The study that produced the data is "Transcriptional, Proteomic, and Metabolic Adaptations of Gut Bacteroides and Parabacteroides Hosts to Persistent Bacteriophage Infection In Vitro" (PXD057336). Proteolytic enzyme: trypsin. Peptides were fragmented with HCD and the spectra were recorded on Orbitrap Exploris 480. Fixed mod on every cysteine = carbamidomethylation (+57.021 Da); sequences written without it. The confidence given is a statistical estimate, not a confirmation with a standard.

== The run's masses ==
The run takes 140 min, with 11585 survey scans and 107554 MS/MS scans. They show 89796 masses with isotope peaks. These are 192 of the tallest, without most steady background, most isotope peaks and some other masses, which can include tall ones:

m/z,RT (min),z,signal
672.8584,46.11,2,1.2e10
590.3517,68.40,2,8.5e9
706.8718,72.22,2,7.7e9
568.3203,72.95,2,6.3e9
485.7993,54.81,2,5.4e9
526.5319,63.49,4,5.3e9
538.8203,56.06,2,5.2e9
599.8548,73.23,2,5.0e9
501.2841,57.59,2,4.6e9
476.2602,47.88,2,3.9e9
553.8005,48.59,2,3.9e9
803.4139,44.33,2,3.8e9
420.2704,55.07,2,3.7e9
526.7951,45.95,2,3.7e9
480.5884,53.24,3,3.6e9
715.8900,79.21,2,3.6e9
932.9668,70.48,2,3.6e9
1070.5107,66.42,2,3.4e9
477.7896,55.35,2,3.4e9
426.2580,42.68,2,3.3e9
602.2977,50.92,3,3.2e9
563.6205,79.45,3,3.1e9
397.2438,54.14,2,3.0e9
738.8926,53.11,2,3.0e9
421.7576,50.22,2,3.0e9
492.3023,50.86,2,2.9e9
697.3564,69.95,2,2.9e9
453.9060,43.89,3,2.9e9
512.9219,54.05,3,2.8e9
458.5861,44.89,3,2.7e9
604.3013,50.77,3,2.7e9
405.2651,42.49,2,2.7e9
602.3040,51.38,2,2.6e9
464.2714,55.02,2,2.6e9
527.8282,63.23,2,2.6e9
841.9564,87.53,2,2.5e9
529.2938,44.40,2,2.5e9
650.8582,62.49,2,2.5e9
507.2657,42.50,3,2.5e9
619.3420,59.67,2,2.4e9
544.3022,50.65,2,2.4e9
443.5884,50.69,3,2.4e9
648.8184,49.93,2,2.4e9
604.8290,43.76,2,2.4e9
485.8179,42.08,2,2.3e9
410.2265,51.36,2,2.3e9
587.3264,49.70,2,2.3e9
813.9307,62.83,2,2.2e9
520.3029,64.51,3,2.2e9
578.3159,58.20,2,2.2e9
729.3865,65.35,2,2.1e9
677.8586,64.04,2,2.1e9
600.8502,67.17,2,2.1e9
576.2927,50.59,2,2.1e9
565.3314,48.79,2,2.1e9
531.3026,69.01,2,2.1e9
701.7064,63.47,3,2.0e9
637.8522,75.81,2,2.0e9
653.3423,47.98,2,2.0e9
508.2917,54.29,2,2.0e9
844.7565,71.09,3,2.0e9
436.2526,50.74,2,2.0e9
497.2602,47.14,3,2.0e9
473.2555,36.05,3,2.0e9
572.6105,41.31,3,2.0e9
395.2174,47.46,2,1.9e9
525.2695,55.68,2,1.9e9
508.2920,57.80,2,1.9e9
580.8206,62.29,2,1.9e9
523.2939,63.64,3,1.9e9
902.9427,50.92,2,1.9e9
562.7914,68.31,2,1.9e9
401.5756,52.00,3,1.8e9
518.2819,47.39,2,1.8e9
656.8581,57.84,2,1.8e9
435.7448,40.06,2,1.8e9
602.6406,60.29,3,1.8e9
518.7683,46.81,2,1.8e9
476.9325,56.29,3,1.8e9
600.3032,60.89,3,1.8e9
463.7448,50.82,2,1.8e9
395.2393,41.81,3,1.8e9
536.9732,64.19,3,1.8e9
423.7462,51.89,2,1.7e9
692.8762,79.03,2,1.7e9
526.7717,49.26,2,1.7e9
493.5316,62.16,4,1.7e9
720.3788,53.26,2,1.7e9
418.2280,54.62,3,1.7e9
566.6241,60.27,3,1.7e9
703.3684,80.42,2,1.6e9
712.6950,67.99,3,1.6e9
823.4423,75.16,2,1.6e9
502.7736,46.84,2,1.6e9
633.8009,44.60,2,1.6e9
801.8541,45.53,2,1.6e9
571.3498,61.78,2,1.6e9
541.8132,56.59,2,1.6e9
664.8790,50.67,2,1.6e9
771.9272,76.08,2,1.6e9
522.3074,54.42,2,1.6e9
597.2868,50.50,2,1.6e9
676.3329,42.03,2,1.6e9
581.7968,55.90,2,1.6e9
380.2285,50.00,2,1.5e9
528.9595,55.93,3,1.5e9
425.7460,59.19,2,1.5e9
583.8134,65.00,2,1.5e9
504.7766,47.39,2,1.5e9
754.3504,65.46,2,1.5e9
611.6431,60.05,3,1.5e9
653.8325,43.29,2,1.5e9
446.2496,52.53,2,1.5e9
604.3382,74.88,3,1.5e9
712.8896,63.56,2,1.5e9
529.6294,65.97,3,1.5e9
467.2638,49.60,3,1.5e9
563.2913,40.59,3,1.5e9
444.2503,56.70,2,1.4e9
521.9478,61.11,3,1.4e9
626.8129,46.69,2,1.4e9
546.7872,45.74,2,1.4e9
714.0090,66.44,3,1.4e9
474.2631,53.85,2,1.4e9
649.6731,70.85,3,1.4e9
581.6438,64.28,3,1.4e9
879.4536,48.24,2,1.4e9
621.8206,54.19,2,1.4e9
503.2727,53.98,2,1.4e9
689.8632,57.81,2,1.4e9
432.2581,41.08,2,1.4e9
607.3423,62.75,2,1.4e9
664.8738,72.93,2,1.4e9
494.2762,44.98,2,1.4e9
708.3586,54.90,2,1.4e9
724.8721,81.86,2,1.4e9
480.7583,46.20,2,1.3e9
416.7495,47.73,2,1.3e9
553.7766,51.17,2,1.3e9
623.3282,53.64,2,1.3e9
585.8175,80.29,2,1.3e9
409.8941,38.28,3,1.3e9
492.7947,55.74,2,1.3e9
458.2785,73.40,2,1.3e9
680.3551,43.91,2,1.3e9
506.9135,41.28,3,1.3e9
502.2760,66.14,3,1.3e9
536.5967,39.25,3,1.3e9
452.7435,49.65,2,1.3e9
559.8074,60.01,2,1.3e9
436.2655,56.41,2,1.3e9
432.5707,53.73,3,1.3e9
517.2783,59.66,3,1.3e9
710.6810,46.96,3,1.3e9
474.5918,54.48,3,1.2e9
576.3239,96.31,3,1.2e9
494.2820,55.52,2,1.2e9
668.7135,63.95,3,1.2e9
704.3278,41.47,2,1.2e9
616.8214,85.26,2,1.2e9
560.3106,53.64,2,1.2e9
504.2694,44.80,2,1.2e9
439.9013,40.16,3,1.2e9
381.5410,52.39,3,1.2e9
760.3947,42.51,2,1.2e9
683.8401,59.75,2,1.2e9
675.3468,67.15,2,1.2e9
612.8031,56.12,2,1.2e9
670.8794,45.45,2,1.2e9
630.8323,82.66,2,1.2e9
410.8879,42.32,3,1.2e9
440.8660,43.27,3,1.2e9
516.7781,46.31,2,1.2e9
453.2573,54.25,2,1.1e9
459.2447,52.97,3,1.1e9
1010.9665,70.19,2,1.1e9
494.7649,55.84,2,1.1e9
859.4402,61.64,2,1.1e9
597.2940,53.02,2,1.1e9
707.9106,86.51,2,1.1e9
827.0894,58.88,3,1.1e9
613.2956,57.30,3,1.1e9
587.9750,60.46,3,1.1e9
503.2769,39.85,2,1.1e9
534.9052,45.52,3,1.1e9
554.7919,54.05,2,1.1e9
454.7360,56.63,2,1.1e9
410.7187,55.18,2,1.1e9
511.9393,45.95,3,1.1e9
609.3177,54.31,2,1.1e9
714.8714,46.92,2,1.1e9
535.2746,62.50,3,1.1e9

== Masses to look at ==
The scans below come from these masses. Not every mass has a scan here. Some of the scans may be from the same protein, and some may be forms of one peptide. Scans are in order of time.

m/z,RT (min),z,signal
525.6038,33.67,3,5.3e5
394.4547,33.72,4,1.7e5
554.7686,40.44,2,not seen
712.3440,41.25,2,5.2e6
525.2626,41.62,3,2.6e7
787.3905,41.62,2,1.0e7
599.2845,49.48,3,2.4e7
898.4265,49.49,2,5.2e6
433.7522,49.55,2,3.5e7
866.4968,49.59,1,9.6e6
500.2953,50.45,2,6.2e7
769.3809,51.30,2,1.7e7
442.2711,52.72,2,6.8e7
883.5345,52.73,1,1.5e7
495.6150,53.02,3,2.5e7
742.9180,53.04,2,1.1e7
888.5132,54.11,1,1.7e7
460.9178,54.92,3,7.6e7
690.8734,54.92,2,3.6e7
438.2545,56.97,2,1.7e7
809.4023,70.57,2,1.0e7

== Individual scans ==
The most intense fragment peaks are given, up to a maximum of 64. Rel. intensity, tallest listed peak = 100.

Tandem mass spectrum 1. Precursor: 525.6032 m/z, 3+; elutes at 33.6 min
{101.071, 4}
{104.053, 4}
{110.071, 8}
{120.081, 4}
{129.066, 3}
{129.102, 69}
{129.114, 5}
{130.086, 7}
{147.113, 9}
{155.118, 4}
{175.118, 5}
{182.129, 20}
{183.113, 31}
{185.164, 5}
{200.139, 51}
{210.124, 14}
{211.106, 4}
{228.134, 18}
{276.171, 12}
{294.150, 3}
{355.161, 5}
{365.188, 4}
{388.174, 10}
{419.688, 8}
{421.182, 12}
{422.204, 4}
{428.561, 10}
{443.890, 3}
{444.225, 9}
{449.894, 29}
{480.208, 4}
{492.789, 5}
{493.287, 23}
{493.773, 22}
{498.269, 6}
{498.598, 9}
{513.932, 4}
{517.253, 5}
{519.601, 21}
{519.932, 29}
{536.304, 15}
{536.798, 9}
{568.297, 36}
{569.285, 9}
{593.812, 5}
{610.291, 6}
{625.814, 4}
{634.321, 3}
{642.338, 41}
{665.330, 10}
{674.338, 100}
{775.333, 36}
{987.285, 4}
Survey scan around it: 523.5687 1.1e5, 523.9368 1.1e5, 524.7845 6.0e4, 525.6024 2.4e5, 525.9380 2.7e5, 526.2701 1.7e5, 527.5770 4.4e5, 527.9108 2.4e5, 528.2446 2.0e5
Proposed sequence: QVPDTRNVGKDAM(ox)K 99%
Protein: Protein FixA (DWX27_14175, A0A415AL61, Bacteroides intestinalis)
Peak identities:
m/z 101.071: a1
m/z 104.053: Imm-M
m/z 129.102: y1-H2O
m/z 129.114: Imm-R
m/z 130.086: y1-NH3
m/z 147.113: y1
m/z 200.139: a2
m/z 210.124: b2-H2O
m/z 211.106: b2-NH3
m/z 228.134: b2
m/z 294.150: y2
m/z 365.188: y3
m/z 422.204: b4-H2O
m/z 449.894: y12³⁺
m/z 480.208: y4
m/z 519.601: precursor-H2O³⁺
m/z 519.932: precursor-NH3³⁺
m/z 536.304: y10-CH4SO²⁺
m/z 568.297: y10²⁺
m/z 593.812: y11-CH4SO²⁺
m/z 625.814: y11²⁺
m/z 642.338: y12-CH4SO²⁺
m/z 665.330: y6
m/z 674.338: y12²⁺

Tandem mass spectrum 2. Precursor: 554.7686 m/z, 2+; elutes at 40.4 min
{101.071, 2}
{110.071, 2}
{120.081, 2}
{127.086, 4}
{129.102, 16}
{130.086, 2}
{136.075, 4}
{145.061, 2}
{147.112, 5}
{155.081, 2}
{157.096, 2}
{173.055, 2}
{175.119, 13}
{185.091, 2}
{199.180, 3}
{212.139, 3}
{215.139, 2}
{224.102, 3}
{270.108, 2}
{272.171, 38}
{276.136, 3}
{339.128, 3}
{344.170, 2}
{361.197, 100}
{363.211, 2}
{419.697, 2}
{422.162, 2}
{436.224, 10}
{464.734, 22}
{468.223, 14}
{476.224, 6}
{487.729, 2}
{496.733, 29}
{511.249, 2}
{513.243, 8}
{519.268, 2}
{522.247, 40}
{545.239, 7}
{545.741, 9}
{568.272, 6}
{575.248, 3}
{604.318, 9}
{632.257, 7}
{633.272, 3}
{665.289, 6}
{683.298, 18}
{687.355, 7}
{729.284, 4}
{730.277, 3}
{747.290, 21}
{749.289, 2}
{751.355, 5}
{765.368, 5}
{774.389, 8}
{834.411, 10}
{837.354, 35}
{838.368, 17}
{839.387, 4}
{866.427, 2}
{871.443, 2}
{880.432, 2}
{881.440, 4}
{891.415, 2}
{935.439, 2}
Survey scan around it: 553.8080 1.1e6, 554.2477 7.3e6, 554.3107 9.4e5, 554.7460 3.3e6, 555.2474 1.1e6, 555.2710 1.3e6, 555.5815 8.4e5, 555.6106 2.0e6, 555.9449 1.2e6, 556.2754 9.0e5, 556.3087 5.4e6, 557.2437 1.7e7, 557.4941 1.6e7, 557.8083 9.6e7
Proposed sequence: GSVTVNADAM(ox)K 25% / something else 75%
Protein: 23S rRNA (Guanosine(2251)-2'-O)-methyltransferase RlmB (rlmB, A0A3E4I5J3, Bacteroides intestinalis), if the peptide is right
Peak identities:
m/z 129.102: y1-H2O
m/z 130.086: y1-NH3
m/z 145.061: b2
m/z 147.112: y1
m/z 276.136: y2-H2O
m/z 665.289: y6

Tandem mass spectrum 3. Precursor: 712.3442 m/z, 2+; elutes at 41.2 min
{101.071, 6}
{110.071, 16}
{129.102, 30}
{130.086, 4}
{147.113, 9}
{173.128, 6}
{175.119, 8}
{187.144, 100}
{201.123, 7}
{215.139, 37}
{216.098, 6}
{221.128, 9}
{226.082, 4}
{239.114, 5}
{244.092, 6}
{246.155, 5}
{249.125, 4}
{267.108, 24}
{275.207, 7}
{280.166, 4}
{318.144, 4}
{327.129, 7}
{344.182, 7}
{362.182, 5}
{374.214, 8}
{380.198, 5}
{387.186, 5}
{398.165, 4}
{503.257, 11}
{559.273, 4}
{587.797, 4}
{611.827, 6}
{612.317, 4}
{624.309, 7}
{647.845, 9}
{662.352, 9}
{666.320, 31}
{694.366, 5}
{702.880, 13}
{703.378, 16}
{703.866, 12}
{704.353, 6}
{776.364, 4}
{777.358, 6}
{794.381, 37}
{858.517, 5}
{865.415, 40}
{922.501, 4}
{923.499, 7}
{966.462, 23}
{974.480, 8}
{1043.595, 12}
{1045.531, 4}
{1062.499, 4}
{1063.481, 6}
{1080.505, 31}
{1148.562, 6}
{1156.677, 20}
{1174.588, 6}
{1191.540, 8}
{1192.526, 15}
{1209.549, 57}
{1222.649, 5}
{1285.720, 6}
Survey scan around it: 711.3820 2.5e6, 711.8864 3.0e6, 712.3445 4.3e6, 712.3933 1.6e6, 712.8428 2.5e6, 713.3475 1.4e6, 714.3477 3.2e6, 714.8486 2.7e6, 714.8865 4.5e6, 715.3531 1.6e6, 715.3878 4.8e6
Proposed sequence: TIENTAQYEQAR 99%
Protein: DUF6377 domain-containing protein (HMPREF2531_04726, A0A139KU01, Bacteroides intestinalis)
Peak identities:
m/z 101.071: Imm-Q
m/z 175.119: y1
m/z 187.144: a2
m/z 215.139: b2
m/z 216.098: internal NT
m/z 226.082: internal EN-H2O
m/z 244.092: internal EN
m/z 246.155: y2
m/z 344.182: b3
m/z 374.214: y3
m/z 503.257: y4
m/z 559.273: b5
m/z 666.320: y5
m/z 776.364: y6-H2O
m/z 777.358: y6-NH3
m/z 794.381: y6
m/z 865.415: y7
m/z 966.462: y8
m/z 1062.499: y9-H2O
m/z 1063.481: y9-NH3
m/z 1080.505: y9
m/z 1191.540: y10-H2O
m/z 1192.526: y10-NH3
m/z 1209.549: y10
Probable second peptide in the scan: TFSIGGVHPHENK, charge 2, m/z 711.86; its peaks: y1 147.113, b2 249.125, y5 624.309, b7 662.352, y9 974.480, y11 1174.588

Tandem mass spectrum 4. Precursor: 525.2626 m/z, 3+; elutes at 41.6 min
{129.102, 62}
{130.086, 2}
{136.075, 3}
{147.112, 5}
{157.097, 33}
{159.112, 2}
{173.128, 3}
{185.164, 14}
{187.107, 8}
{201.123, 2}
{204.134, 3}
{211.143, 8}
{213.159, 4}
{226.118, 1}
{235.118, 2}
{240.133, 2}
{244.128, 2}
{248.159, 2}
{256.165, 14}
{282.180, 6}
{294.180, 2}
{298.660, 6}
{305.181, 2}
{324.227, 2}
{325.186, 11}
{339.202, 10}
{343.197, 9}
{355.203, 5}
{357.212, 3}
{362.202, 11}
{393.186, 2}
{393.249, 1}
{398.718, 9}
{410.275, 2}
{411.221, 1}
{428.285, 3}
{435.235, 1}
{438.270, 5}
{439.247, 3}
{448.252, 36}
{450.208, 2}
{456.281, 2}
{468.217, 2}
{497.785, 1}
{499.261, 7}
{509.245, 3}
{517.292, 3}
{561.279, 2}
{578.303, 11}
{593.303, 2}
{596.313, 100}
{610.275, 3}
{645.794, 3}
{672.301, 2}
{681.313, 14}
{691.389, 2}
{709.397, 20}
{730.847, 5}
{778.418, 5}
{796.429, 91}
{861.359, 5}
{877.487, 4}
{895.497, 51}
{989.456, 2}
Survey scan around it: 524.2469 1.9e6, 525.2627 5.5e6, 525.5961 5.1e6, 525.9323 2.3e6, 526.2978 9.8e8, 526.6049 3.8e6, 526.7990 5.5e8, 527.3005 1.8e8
Proposed sequence: IVAATEKGDYDYTK 90%
Protein: 23S rRNA (Guanosine(2251)-2'-O)-methyltransferase RlmB (rlmB, A0A3E4I5J3, Bacteroides intestinalis)
Peak identities:
m/z 129.102: y1-H2O
m/z 130.086: y1-NH3
m/z 136.075: Imm-Y
m/z 147.112: y1
m/z 185.164: a2
m/z 213.159: b2
m/z 248.159: y2
m/z 357.212: b7²⁺
m/z 411.221: y3
m/z 428.285: a5
m/z 438.270: b5-H2O
m/z 456.281: b5
m/z 610.275: y10²⁺
m/z 645.794: y11²⁺
m/z 681.313: y12²⁺
m/z 730.847: y13²⁺
m/z 861.359: y7
m/z 989.456: y8

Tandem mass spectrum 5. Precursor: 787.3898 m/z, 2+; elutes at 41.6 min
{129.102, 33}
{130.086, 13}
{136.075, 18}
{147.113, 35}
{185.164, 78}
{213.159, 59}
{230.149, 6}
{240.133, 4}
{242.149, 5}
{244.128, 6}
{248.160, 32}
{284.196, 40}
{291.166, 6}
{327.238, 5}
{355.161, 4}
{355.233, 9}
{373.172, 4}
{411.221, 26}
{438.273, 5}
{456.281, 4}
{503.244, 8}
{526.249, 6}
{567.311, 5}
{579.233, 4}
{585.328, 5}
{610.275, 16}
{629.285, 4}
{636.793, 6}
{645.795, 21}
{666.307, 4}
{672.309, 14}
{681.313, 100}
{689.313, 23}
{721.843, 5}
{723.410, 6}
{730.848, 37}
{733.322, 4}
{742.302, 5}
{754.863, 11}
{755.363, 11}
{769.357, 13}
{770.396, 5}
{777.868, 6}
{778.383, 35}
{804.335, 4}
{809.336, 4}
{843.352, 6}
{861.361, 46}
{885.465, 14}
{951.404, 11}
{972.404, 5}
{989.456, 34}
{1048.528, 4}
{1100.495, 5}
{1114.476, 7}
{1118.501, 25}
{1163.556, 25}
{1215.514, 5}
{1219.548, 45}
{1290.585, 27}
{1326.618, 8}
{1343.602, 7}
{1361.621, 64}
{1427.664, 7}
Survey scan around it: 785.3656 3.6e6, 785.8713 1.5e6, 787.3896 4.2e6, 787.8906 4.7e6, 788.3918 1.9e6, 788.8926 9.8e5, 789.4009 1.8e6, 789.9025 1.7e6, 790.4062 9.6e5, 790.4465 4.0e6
The same neutral mass as scan 4, at another charge and at about the same time. The peaks in common include that scan's y2, y3, y7, y8, y10²⁺, y11²⁺, y12²⁺ and y13²⁺.
Proposed sequence: IVAATEKGDYDYTK 99%
Protein: 23S rRNA (Guanosine(2251)-2'-O)-methyltransferase RlmB (rlmB, A0A3E4I5J3, Bacteroides intestinalis)
Peak identities:
m/z 129.102: y1-H2O
m/z 130.086: y1-NH3
m/z 136.075: Imm-Y
m/z 147.113: y1
m/z 185.164: a2
m/z 213.159: b2
m/z 230.149: y2-H2O
m/z 242.149: internal VAA
m/z 244.128: internal AAT
m/z 248.160: y2
m/z 284.196: b3
m/z 327.238: a4
m/z 355.233: b4
m/z 373.172: internal AATE
m/z 411.221: y3
m/z 438.273: b5-H2O
m/z 456.281: b5
m/z 526.249: y4
m/z 567.311: b6-H2O
m/z 585.328: b6
m/z 610.275: y10²⁺
m/z 636.793: y11-H2O²⁺
m/z 645.795: y11²⁺
m/z 672.309: y12-H2O²⁺
m/z 681.313: y12²⁺
m/z 689.313: y5
m/z 721.843: y13-H2O²⁺
m/z 730.848: y13²⁺
m/z 778.383: precursor-H2O²⁺
m/z 804.335: y6
m/z 843.352: y7-H2O
m/z 861.361: y7
m/z 885.465: b9
m/z 989.456: y8
m/z 1048.528: b10
m/z 1100.495: y9-H2O
m/z 1118.501: y9
m/z 1163.556: b11
m/z 1219.548: y10
m/z 1290.585: y11
m/z 1326.618: b12
m/z 1343.602: y12-H2O
m/z 1361.621: y12
m/z 1427.664: b13

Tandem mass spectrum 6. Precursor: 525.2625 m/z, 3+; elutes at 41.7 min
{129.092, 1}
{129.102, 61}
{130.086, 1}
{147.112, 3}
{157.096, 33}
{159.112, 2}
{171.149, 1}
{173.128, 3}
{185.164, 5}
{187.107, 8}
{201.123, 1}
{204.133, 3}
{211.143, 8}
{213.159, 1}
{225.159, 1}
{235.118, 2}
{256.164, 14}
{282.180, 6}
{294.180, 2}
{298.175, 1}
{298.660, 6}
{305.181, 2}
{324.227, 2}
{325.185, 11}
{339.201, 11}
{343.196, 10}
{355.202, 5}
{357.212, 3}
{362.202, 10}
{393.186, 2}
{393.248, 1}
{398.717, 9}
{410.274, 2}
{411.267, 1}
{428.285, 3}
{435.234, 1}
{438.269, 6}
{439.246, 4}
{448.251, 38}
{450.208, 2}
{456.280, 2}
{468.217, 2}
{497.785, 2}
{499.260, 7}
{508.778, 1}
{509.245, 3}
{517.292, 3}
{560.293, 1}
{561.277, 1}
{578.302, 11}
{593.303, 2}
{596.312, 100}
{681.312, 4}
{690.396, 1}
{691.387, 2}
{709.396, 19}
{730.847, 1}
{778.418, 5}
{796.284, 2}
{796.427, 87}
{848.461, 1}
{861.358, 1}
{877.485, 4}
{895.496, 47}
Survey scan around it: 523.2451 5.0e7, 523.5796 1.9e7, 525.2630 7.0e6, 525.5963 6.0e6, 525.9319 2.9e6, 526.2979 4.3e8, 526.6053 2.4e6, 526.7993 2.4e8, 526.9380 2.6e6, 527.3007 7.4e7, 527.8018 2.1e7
The same precursor as scan 4 and at about the same time. The peaks in common include scan 4's b2, b5, b7²⁺, y1, y7, y12²⁺ and y13²⁺.
Proposed sequence: IVAATEKGDYDYTK 90%
Protein: 23S rRNA (Guanosine(2251)-2'-O)-methyltransferase RlmB (rlmB, A0A3E4I5J3, Bacteroides intestinalis)
Peak identities:
m/z 129.102: y1-H2O
m/z 130.086: y1-NH3
m/z 147.112: y1
m/z 185.164: a2
m/z 213.159: b2
m/z 357.212: b7²⁺
m/z 428.285: a5
m/z 438.269: b5-H2O
m/z 456.280: b5
m/z 681.312: y12²⁺
m/z 730.847: y13²⁺
m/z 861.358: y7

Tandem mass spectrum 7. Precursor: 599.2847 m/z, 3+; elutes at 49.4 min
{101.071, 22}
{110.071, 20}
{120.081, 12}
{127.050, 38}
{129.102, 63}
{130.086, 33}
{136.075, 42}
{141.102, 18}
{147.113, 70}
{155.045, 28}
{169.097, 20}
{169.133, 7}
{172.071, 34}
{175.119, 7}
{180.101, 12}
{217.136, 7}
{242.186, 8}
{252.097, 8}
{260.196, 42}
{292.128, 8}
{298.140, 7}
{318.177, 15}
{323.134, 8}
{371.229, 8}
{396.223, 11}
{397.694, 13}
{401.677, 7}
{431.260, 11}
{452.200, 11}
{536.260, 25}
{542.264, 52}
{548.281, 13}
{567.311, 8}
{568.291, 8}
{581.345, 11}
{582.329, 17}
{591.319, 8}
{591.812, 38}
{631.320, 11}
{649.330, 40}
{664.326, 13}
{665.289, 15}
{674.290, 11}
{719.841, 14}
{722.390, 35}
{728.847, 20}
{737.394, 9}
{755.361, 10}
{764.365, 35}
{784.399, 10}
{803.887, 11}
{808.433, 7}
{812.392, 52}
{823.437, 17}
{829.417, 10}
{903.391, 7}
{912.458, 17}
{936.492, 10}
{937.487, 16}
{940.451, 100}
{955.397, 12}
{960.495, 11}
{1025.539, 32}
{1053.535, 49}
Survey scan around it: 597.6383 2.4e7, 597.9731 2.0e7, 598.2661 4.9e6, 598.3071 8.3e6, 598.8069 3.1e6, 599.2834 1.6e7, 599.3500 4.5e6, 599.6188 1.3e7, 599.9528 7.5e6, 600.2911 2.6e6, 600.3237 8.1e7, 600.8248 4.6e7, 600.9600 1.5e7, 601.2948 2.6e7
Proposed sequence: GNPAETEHHTPMSFLK 99%
Protein: Aminopeptidase (DWZ95_13895, A0A415N727, Bacteroides intestinalis)
Peak identities:
m/z 110.071: Imm-H
m/z 120.081: Imm-F
m/z 129.102: y1-H2O
m/z 130.086: y1-NH3
m/z 147.113: y1
m/z 155.045: b2-NH3
m/z 172.071: b2
m/z 242.186: y2-H2O
m/z 252.097: b3-NH3
m/z 260.196: y2
m/z 298.140: internal PAE
m/z 323.134: b4-NH3
m/z 542.264: y14³⁺
m/z 664.326: y11²⁺
m/z 665.289: internal PAETEH
m/z 719.841: y12-H2O²⁺
m/z 722.390: y6
m/z 728.847: y12²⁺
m/z 755.361: y13-H2O²⁺
m/z 764.365: y13²⁺
m/z 803.887: y14-H2O²⁺
m/z 823.437: y7
m/z 955.397: b9-H2O
m/z 960.495: y8

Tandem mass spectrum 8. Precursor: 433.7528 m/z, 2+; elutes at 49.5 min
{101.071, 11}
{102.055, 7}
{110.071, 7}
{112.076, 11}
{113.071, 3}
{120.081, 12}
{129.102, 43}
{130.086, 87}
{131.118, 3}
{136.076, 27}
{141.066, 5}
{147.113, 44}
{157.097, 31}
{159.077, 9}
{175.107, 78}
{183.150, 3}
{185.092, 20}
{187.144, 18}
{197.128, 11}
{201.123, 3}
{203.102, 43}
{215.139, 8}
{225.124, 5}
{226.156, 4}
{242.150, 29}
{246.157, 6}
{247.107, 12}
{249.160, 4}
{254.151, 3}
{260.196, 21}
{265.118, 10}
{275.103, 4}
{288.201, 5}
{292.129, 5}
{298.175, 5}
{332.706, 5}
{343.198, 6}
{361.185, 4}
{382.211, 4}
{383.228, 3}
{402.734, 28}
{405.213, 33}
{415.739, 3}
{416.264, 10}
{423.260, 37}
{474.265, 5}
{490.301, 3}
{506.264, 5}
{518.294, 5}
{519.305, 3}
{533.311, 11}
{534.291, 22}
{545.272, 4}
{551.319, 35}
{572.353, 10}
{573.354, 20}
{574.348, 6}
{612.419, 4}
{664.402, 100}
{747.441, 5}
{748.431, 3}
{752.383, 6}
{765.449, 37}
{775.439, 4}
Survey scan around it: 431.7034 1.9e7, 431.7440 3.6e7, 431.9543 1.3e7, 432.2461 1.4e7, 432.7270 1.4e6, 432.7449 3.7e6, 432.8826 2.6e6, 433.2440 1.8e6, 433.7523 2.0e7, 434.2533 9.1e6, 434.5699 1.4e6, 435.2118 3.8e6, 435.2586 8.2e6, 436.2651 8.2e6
Proposed sequence: TTLQYLK 98%
Protein: 23S rRNA (Guanosine(2251)-2'-O)-methyltransferase RlmB (rlmB, A0A3E4I5J3, Bacteroides intestinalis)
Peak identities:
m/z 101.071: Imm-Q
m/z 129.102: y1-H2O
m/z 130.086: y1-NH3
m/z 136.076: Imm-Y
m/z 147.113: y1
m/z 175.107: a2
m/z 185.092: b2-H2O
m/z 187.144: internal TL-CO
m/z 197.128: internal TL-H2O
m/z 203.102: b2
m/z 215.139: internal TL
m/z 242.150: internal LQ
m/z 260.196: y2
m/z 292.129: internal QY
m/z 298.175: b3-H2O
m/z 332.706: y5²⁺
m/z 343.198: internal TLQ
m/z 383.228: y6²⁺
m/z 405.213: internal LQY
m/z 423.260: y3
m/z 506.264: internal TLQY
m/z 518.294: internal LQYL
m/z 533.311: y4-H2O
m/z 534.291: y4-NH3
m/z 551.319: y4
m/z 664.402: y5
m/z 747.441: y6-H2O
m/z 765.449: y6

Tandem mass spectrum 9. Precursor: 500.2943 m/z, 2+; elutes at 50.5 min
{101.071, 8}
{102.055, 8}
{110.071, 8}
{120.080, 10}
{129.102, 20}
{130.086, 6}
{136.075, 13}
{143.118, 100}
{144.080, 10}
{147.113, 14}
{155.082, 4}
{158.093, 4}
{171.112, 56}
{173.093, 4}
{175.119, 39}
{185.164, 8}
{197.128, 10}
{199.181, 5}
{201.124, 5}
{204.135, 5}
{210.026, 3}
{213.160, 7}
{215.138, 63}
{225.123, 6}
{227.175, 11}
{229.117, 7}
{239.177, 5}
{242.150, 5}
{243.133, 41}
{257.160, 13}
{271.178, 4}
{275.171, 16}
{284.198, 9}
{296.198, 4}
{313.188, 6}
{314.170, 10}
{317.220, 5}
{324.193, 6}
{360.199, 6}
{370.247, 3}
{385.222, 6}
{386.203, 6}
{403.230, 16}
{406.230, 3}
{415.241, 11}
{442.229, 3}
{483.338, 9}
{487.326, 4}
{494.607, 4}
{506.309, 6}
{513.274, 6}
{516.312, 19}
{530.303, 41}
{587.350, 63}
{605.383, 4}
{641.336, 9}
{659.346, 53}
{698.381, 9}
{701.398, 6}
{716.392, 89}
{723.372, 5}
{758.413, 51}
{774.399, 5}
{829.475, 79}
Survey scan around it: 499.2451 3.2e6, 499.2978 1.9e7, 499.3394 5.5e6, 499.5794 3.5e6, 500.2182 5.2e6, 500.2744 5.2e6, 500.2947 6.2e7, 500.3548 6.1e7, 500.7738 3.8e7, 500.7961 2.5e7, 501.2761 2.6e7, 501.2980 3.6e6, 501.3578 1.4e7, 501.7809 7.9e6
Proposed sequence: AVIEAIQAGK 99%
Protein: 23S rRNA (Guanosine(2251)-2'-O)-methyltransferase RlmB (rlmB, A0A3E4I5J3, Bacteroides intestinalis)
Peak identities:
m/z 101.071: Imm-Q
m/z 102.055: Imm-E
m/z 129.102: y1-H2O
m/z 130.086: y1-NH3
m/z 143.118: a2
m/z 147.113: y1
m/z 171.112: b2
m/z 185.164: internal VI-CO
m/z 204.135: y2
m/z 213.160: internal VI
m/z 242.150: internal IQ
m/z 257.160: y3-H2O
m/z 275.171: y3
m/z 284.198: b3
m/z 313.188: internal AIQ
m/z 314.170: internal IEA
m/z 385.222: y4-H2O
m/z 386.203: y4-NH3
m/z 403.230: y4
m/z 415.241: y8²⁺
m/z 442.229: internal EAIQ
m/z 516.312: y5
m/z 587.350: y6
m/z 698.381: y7-H2O
m/z 716.392: y7
m/z 829.475: y8
Probable second peptide in the scan: EIVEGLNAR, charge 2, m/z 500.77; its peaks: y1 175.119, b2 243.133, y3 360.199, y5 530.303, y6 659.346, y7 758.413

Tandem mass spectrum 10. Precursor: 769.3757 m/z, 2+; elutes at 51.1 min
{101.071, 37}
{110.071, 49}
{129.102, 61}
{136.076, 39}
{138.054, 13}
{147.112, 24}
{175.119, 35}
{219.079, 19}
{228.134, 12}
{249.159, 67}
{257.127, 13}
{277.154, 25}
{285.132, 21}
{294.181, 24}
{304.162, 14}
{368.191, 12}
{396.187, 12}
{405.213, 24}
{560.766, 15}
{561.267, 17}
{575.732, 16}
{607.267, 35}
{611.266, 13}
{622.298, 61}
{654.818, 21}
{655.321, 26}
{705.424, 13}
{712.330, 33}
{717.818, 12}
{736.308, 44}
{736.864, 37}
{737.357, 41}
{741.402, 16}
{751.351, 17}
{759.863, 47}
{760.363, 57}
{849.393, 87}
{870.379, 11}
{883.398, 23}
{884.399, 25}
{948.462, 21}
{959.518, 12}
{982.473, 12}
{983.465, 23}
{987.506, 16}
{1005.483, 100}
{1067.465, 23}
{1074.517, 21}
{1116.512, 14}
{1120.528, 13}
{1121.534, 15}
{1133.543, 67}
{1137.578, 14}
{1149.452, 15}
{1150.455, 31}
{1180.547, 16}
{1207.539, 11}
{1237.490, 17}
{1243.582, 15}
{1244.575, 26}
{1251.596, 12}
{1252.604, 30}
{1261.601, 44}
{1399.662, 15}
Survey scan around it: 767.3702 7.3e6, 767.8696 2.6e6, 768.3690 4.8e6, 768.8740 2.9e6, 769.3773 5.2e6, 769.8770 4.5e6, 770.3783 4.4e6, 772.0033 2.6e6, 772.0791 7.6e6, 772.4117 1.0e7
Proposed sequence: YIQQGVLESSEER 99%
Protein: Radical SAM superfamily protein (BILFYP9_04555, A0A6N2XCJ4, Bacteroides intestinalis)
Peak identities:
m/z 101.071: Imm-Q
m/z 136.076: Imm-Y
m/z 175.119: y1
m/z 249.159: a2
m/z 277.154: b2
m/z 304.162: y2
m/z 405.213: b3
m/z 607.267: y5
m/z 622.298: y11-H2O²⁺
m/z 736.308: y6
m/z 849.393: y7
m/z 948.462: y8
m/z 1005.483: y9
m/z 1116.512: y10-NH3
m/z 1133.543: y10
m/z 1243.582: y11-H2O
m/z 1244.575: y11-NH3
m/z 1261.601: y11

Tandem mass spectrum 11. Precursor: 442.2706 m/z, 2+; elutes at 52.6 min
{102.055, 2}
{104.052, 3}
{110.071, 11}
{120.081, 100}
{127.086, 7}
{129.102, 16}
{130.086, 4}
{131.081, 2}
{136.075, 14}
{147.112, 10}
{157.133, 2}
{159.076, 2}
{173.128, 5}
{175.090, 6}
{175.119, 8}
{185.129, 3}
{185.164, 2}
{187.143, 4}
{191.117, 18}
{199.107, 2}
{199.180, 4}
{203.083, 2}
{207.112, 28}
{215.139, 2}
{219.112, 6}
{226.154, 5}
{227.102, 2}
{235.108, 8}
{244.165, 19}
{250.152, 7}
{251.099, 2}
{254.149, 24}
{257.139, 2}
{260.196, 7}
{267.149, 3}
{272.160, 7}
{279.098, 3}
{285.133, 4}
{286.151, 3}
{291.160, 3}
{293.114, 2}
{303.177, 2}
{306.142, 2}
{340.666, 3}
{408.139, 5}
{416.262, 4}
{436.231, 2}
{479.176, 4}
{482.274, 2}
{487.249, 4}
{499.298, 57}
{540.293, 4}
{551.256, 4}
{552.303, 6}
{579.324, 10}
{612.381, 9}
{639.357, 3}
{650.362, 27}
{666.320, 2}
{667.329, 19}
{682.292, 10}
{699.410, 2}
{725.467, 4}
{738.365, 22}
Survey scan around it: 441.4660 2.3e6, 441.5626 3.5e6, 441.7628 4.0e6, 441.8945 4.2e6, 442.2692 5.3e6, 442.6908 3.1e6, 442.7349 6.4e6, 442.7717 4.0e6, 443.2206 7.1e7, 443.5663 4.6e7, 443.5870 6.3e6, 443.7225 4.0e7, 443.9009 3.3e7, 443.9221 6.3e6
Proposed sequence: GTLIPVQR 98%
Protein: 23S rRNA (Guanosine(2251)-2'-O)-methyltransferase RlmB (rlmB, A0A3E4I5J3, Bacteroides intestinalis)
Peak identities:
m/z 131.081: a2
m/z 159.076: b2
m/z 175.119: y1
m/z 244.165: a3
m/z 250.152: y4²⁺
m/z 254.149: b3-H2O
m/z 272.160: b3
m/z 286.151: y2-NH3
m/z 303.177: y2
m/z 482.274: y4-NH3
m/z 499.298: y4
m/z 612.381: y5
m/z 725.467: y6

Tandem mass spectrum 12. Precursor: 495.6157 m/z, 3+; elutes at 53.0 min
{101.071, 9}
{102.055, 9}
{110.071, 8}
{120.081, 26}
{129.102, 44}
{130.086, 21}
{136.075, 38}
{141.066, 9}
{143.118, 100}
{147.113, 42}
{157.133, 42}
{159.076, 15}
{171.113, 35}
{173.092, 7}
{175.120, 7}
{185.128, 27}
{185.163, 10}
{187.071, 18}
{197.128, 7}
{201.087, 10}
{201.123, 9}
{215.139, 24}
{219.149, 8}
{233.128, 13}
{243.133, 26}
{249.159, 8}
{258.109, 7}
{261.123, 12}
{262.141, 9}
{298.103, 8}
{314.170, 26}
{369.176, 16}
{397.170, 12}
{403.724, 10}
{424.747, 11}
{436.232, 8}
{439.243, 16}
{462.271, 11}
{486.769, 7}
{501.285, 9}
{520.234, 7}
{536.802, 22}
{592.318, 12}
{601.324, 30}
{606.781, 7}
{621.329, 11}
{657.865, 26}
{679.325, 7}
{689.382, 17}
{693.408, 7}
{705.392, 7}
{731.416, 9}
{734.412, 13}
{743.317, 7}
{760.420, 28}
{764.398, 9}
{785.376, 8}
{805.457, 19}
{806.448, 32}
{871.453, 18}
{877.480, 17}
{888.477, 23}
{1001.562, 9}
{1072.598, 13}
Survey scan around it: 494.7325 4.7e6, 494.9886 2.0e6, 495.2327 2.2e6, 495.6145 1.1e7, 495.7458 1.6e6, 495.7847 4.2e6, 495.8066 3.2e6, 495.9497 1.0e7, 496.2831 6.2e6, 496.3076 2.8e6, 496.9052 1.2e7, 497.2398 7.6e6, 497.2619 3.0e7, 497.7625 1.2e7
Relative to scan 9, this peptide measures about 485.25 Da heavier. Shared peaks include scan 9's b2 and y1. Shifted by that mass: that scan's y2 to 689.382 (y6 here), y3 to 760.420 (y7 here), y4 to 888.477 (y8 here), y5 to 1001.562 (y9 here), y6 to 1072.598 (y10 here).
Proposed sequence: AVIEAIQAGKEIDK 99%
Protein: 23S rRNA (Guanosine(2251)-2'-O)-methyltransferase RlmB (rlmB, A0A3E4I5J3, Bacteroides intestinalis)
Peak identities:
m/z 101.071: Imm-Q
m/z 102.055: Imm-E
m/z 129.102: y1-H2O
m/z 130.086: y1-NH3
m/z 143.118: a2
m/z 147.113: y1
m/z 171.113: b2
m/z 262.141: y2
m/z 314.170: internal IEA
m/z 436.232: y8-NH3²⁺
m/z 501.285: y9²⁺
m/z 536.802: y10²⁺
m/z 592.318: y11-H2O²⁺
m/z 601.324: y11²⁺
m/z 657.865: y12²⁺
m/z 689.382: y6
m/z 760.420: y7
m/z 871.453: y8-NH3
m/z 888.477: y8
m/z 1001.562: y9
m/z 1072.598: y10

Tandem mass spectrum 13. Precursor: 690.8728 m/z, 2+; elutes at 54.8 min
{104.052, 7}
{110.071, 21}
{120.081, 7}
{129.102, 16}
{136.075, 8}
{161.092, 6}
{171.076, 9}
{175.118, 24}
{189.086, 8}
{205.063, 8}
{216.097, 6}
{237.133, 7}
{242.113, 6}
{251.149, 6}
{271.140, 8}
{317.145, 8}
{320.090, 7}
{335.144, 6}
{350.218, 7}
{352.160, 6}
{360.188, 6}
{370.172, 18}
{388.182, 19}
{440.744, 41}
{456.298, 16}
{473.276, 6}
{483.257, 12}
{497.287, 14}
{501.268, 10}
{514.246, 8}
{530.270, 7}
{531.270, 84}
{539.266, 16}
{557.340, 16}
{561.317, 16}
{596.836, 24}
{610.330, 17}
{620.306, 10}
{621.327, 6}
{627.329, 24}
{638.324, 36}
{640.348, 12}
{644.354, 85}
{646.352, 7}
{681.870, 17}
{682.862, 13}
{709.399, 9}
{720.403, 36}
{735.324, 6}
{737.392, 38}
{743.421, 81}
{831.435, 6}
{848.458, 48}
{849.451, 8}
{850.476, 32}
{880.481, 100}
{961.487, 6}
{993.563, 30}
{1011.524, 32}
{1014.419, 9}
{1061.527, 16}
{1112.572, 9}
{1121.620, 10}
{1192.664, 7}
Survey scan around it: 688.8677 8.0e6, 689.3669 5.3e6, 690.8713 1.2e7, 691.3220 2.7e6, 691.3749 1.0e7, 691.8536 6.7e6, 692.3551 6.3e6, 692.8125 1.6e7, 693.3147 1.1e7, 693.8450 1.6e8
Proposed sequence: TSAGALHVLPVCR 99%
Protein: 23S rRNA (Guanosine(2251)-2'-O)-methyltransferase RlmB (rlmB, A0A3E4I5J3, Bacteroides intestinalis)
Peak identities:
m/z 110.071: Imm-H
m/z 161.092: a2
m/z 171.076: b2-H2O
m/z 175.118: y1
m/z 189.086: b2
m/z 216.097: internal SAG
m/z 237.133: internal HV
m/z 242.113: b3-H2O
m/z 251.149: internal LH
m/z 317.145: b4
m/z 350.218: internal LHV
m/z 360.188: a5
m/z 370.172: b5-H2O
m/z 388.182: b5
m/z 440.744: y7²⁺
m/z 483.257: b6-H2O
m/z 497.287: y8²⁺
m/z 501.268: b6
m/z 514.246: y4-NH3
m/z 531.270: y4
m/z 561.317: y10²⁺
m/z 596.836: y11²⁺
m/z 610.330: a7
m/z 627.329: y5-NH3
m/z 638.324: b7
m/z 640.348: y12²⁺
m/z 644.354: y5
m/z 681.870: precursor-H2O²⁺
m/z 709.399: a8
m/z 737.392: b8
m/z 743.421: y6
m/z 850.476: b9
m/z 880.481: y7
m/z 993.563: y8
m/z 1121.620: y10
m/z 1192.664: y11
Probable second peptide in the scan: VGNTYQYTPAIR, charge 2, m/z 691.85; its peaks: b3 271.140, y5 557.340, y6 720.403, y7 848.458, y8 1011.524, y9 1112.572

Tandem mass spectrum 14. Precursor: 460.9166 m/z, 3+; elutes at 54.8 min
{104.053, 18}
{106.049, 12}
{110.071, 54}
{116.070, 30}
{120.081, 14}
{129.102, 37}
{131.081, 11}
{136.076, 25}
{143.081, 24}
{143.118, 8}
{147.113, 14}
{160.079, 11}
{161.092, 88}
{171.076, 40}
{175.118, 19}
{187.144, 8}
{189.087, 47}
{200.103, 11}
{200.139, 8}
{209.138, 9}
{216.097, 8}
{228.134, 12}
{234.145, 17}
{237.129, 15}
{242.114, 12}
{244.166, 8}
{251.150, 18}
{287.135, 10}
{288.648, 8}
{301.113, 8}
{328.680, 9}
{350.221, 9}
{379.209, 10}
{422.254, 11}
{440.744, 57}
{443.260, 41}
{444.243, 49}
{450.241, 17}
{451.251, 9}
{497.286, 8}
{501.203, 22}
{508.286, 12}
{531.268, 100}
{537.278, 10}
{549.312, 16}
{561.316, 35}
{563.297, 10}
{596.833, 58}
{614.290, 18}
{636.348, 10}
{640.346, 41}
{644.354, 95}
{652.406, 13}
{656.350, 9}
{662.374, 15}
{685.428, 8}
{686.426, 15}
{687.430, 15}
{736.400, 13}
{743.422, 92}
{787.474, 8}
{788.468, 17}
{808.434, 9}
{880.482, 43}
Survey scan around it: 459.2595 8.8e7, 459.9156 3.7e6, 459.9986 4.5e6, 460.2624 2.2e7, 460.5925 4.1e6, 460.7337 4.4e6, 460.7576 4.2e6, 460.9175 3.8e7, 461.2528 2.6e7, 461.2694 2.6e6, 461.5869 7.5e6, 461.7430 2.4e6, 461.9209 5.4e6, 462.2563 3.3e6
Same neutral mass as scan 13, in a different charge state and at about the same time. The peaks in common include that scan's y5, y6, y7, y7²⁺, y8²⁺, y10²⁺, y11²⁺ and y12²⁺.
Proposed sequence: TSAGALHVLPVCR 99%
Protein: 23S rRNA (Guanosine(2251)-2'-O)-methyltransferase RlmB (rlmB, A0A3E4I5J3, Bacteroides intestinalis)
Peak identities:
m/z 110.071: Imm-H
m/z 161.092: a2
m/z 171.076: b2-H2O
m/z 175.118: y1
m/z 189.087: b2
m/z 200.103: internal AGA
m/z 216.097: internal SAG
m/z 242.114: b3-H2O
m/z 251.150: internal LH
m/z 287.135: internal SAGA
m/z 350.221: internal LHV
m/z 379.209: internal GALH
m/z 440.744: y7²⁺
m/z 497.286: y8²⁺
m/z 531.268: y4
m/z 561.316: y10²⁺
m/z 596.833: y11²⁺
m/z 640.346: y12²⁺
m/z 644.354: y5
m/z 743.422: y6
m/z 880.482: y7

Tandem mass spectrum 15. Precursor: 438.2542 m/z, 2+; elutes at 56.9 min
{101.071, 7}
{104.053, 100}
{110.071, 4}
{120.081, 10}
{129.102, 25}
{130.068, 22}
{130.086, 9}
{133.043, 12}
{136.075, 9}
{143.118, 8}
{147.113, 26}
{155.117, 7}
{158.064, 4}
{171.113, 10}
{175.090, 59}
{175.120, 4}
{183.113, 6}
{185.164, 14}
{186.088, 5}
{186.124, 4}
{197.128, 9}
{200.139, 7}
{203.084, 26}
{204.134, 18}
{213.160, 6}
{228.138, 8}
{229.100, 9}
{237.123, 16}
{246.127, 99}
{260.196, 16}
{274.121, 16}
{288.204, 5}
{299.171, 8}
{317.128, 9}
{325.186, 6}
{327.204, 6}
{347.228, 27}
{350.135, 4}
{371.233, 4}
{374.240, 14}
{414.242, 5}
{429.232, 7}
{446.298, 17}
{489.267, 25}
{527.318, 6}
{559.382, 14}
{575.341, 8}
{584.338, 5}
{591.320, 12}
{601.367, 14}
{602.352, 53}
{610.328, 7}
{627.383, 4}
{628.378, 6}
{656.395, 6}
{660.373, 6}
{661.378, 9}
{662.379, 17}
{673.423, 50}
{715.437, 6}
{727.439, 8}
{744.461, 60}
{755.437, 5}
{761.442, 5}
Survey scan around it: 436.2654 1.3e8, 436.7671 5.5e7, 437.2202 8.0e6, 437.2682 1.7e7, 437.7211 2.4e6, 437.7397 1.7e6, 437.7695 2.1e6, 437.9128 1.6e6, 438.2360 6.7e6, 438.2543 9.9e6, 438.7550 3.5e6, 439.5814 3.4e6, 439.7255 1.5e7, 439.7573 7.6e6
Proposed sequence: MANLVSLK 99%
Protein: Aminopeptidase (DWZ95_13895, A0A415N727, Bacteroides intestinalis)
Peak identities:
m/z 104.053: Imm-M
m/z 129.102: y1-H2O
m/z 130.086: y1-NH3
m/z 147.113: y1
m/z 175.090: a2
m/z 185.164: internal LV-CO
m/z 186.088: internal AN
m/z 203.084: b2
m/z 213.160: internal LV
m/z 260.196: y2
m/z 299.171: internal ANL
m/z 317.128: b3
m/z 327.204: internal NLV
m/z 347.228: y3
m/z 446.298: y4
m/z 559.382: y5
m/z 656.395: y6-NH3
m/z 673.423: y6
m/z 727.439: y7-NH3
m/z 744.461: y7

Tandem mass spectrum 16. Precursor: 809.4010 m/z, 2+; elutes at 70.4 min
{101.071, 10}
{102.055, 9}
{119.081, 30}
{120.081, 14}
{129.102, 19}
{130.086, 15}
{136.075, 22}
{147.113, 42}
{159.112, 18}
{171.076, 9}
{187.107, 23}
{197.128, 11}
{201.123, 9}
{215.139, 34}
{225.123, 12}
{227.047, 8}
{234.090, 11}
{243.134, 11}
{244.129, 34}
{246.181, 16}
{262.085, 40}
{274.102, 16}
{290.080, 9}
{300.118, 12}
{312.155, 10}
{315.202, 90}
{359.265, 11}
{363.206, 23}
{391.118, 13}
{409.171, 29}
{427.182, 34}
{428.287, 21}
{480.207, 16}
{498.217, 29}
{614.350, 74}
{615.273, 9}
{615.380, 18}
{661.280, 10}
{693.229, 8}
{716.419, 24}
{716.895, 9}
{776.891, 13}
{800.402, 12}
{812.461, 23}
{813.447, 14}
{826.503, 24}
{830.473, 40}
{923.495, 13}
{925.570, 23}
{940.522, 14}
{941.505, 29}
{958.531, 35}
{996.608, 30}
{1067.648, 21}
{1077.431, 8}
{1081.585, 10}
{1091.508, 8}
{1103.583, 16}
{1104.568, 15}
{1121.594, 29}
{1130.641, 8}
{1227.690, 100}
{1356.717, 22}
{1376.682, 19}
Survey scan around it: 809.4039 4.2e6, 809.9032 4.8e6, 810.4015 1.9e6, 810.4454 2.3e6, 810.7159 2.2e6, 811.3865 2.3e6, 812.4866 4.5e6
Proposed sequence: TCECAAVDAVIIPAK 99%
Protein: 23S rRNA (Guanosine(2251)-2'-O)-methyltransferase RlmB (rlmB, A0A3E4I5J3, Bacteroides intestinalis)
Peak identities:
m/z 102.055: Imm-E
m/z 129.102: y1-H2O
m/z 130.086: y1-NH3
m/z 147.113: y1
m/z 201.123: y2-NH3
m/z 234.090: a2
m/z 262.085: b2
m/z 315.202: y3
m/z 428.287: y4
m/z 693.229: b6
m/z 800.402: precursor-H2O²⁺
m/z 826.503: y8
m/z 925.570: y9
m/z 996.608: y10
m/z 1067.648: y11
m/z 1077.431: b10
m/z 1356.717: y13

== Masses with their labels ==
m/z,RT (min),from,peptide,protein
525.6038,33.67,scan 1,QVPDTRNVGKDAM(ox)K,Protein FixA (A0A415AL61)
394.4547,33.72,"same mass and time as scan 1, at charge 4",QVPDTRNVGKDAM(ox)K,Protein FixA (A0A415AL61)
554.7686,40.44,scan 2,GSVTVNADAM(ox)K (only a guess),"rlmB, if the peptide is right"
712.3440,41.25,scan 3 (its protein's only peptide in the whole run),TIENTAQYEQAR,DUF6377 domain-containing protein (A0A139KU01) (rests on one peptide)
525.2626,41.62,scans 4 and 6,IVAATEKGDYDYTK,rlmB
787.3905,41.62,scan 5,IVAATEKGDYDYTK,rlmB
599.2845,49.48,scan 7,GNPAETEHHTPMSFLK,Aminopeptidase (A0A415N727)
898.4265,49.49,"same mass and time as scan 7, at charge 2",GNPAETEHHTPMSFLK,Aminopeptidase (A0A415N727)
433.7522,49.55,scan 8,TTLQYLK,rlmB
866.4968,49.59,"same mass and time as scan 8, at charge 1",TTLQYLK,rlmB
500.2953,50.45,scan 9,AVIEAIQAGK,rlmB
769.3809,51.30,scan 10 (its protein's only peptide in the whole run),YIQQGVLESSEER,Radical SAM superfamily protein (A0A6N2XCJ4) (rests on one peptide)
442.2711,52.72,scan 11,GTLIPVQR,rlmB
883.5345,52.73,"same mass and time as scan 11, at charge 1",GTLIPVQR,rlmB
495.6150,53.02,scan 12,AVIEAIQAGKEIDK,rlmB
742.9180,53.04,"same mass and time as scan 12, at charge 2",AVIEAIQAGKEIDK,rlmB
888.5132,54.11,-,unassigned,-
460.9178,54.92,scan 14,TSAGALHVLPVCR,rlmB
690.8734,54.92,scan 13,TSAGALHVLPVCR,rlmB
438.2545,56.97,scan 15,MANLVSLK,Aminopeptidase (A0A415N727)
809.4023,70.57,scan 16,TCECAAVDAVIIPAK,rlmB

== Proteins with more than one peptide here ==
- Scans 4, 5, 6, 8, 9, 11, 12, 13, 14 and 16: 7 peptides of 23S rRNA (Guanosine(2251)-2'-O)-methyltransferase RlmB (rlmB, A0A3E4I5J3, Bacteroides intestinalis). These scans cover residues 13-26, 47-54, 117-131, 143-155, 161-167 and 173-186 of its 246 residues. Scan 2 may belong here too.
- Scans 7 and 15: 2 peptides of Aminopeptidase (DWZ95_13895, A0A415N727, Bacteroides intestinalis). These scans cover residues 194-201 and 257-272 of its 466 residues.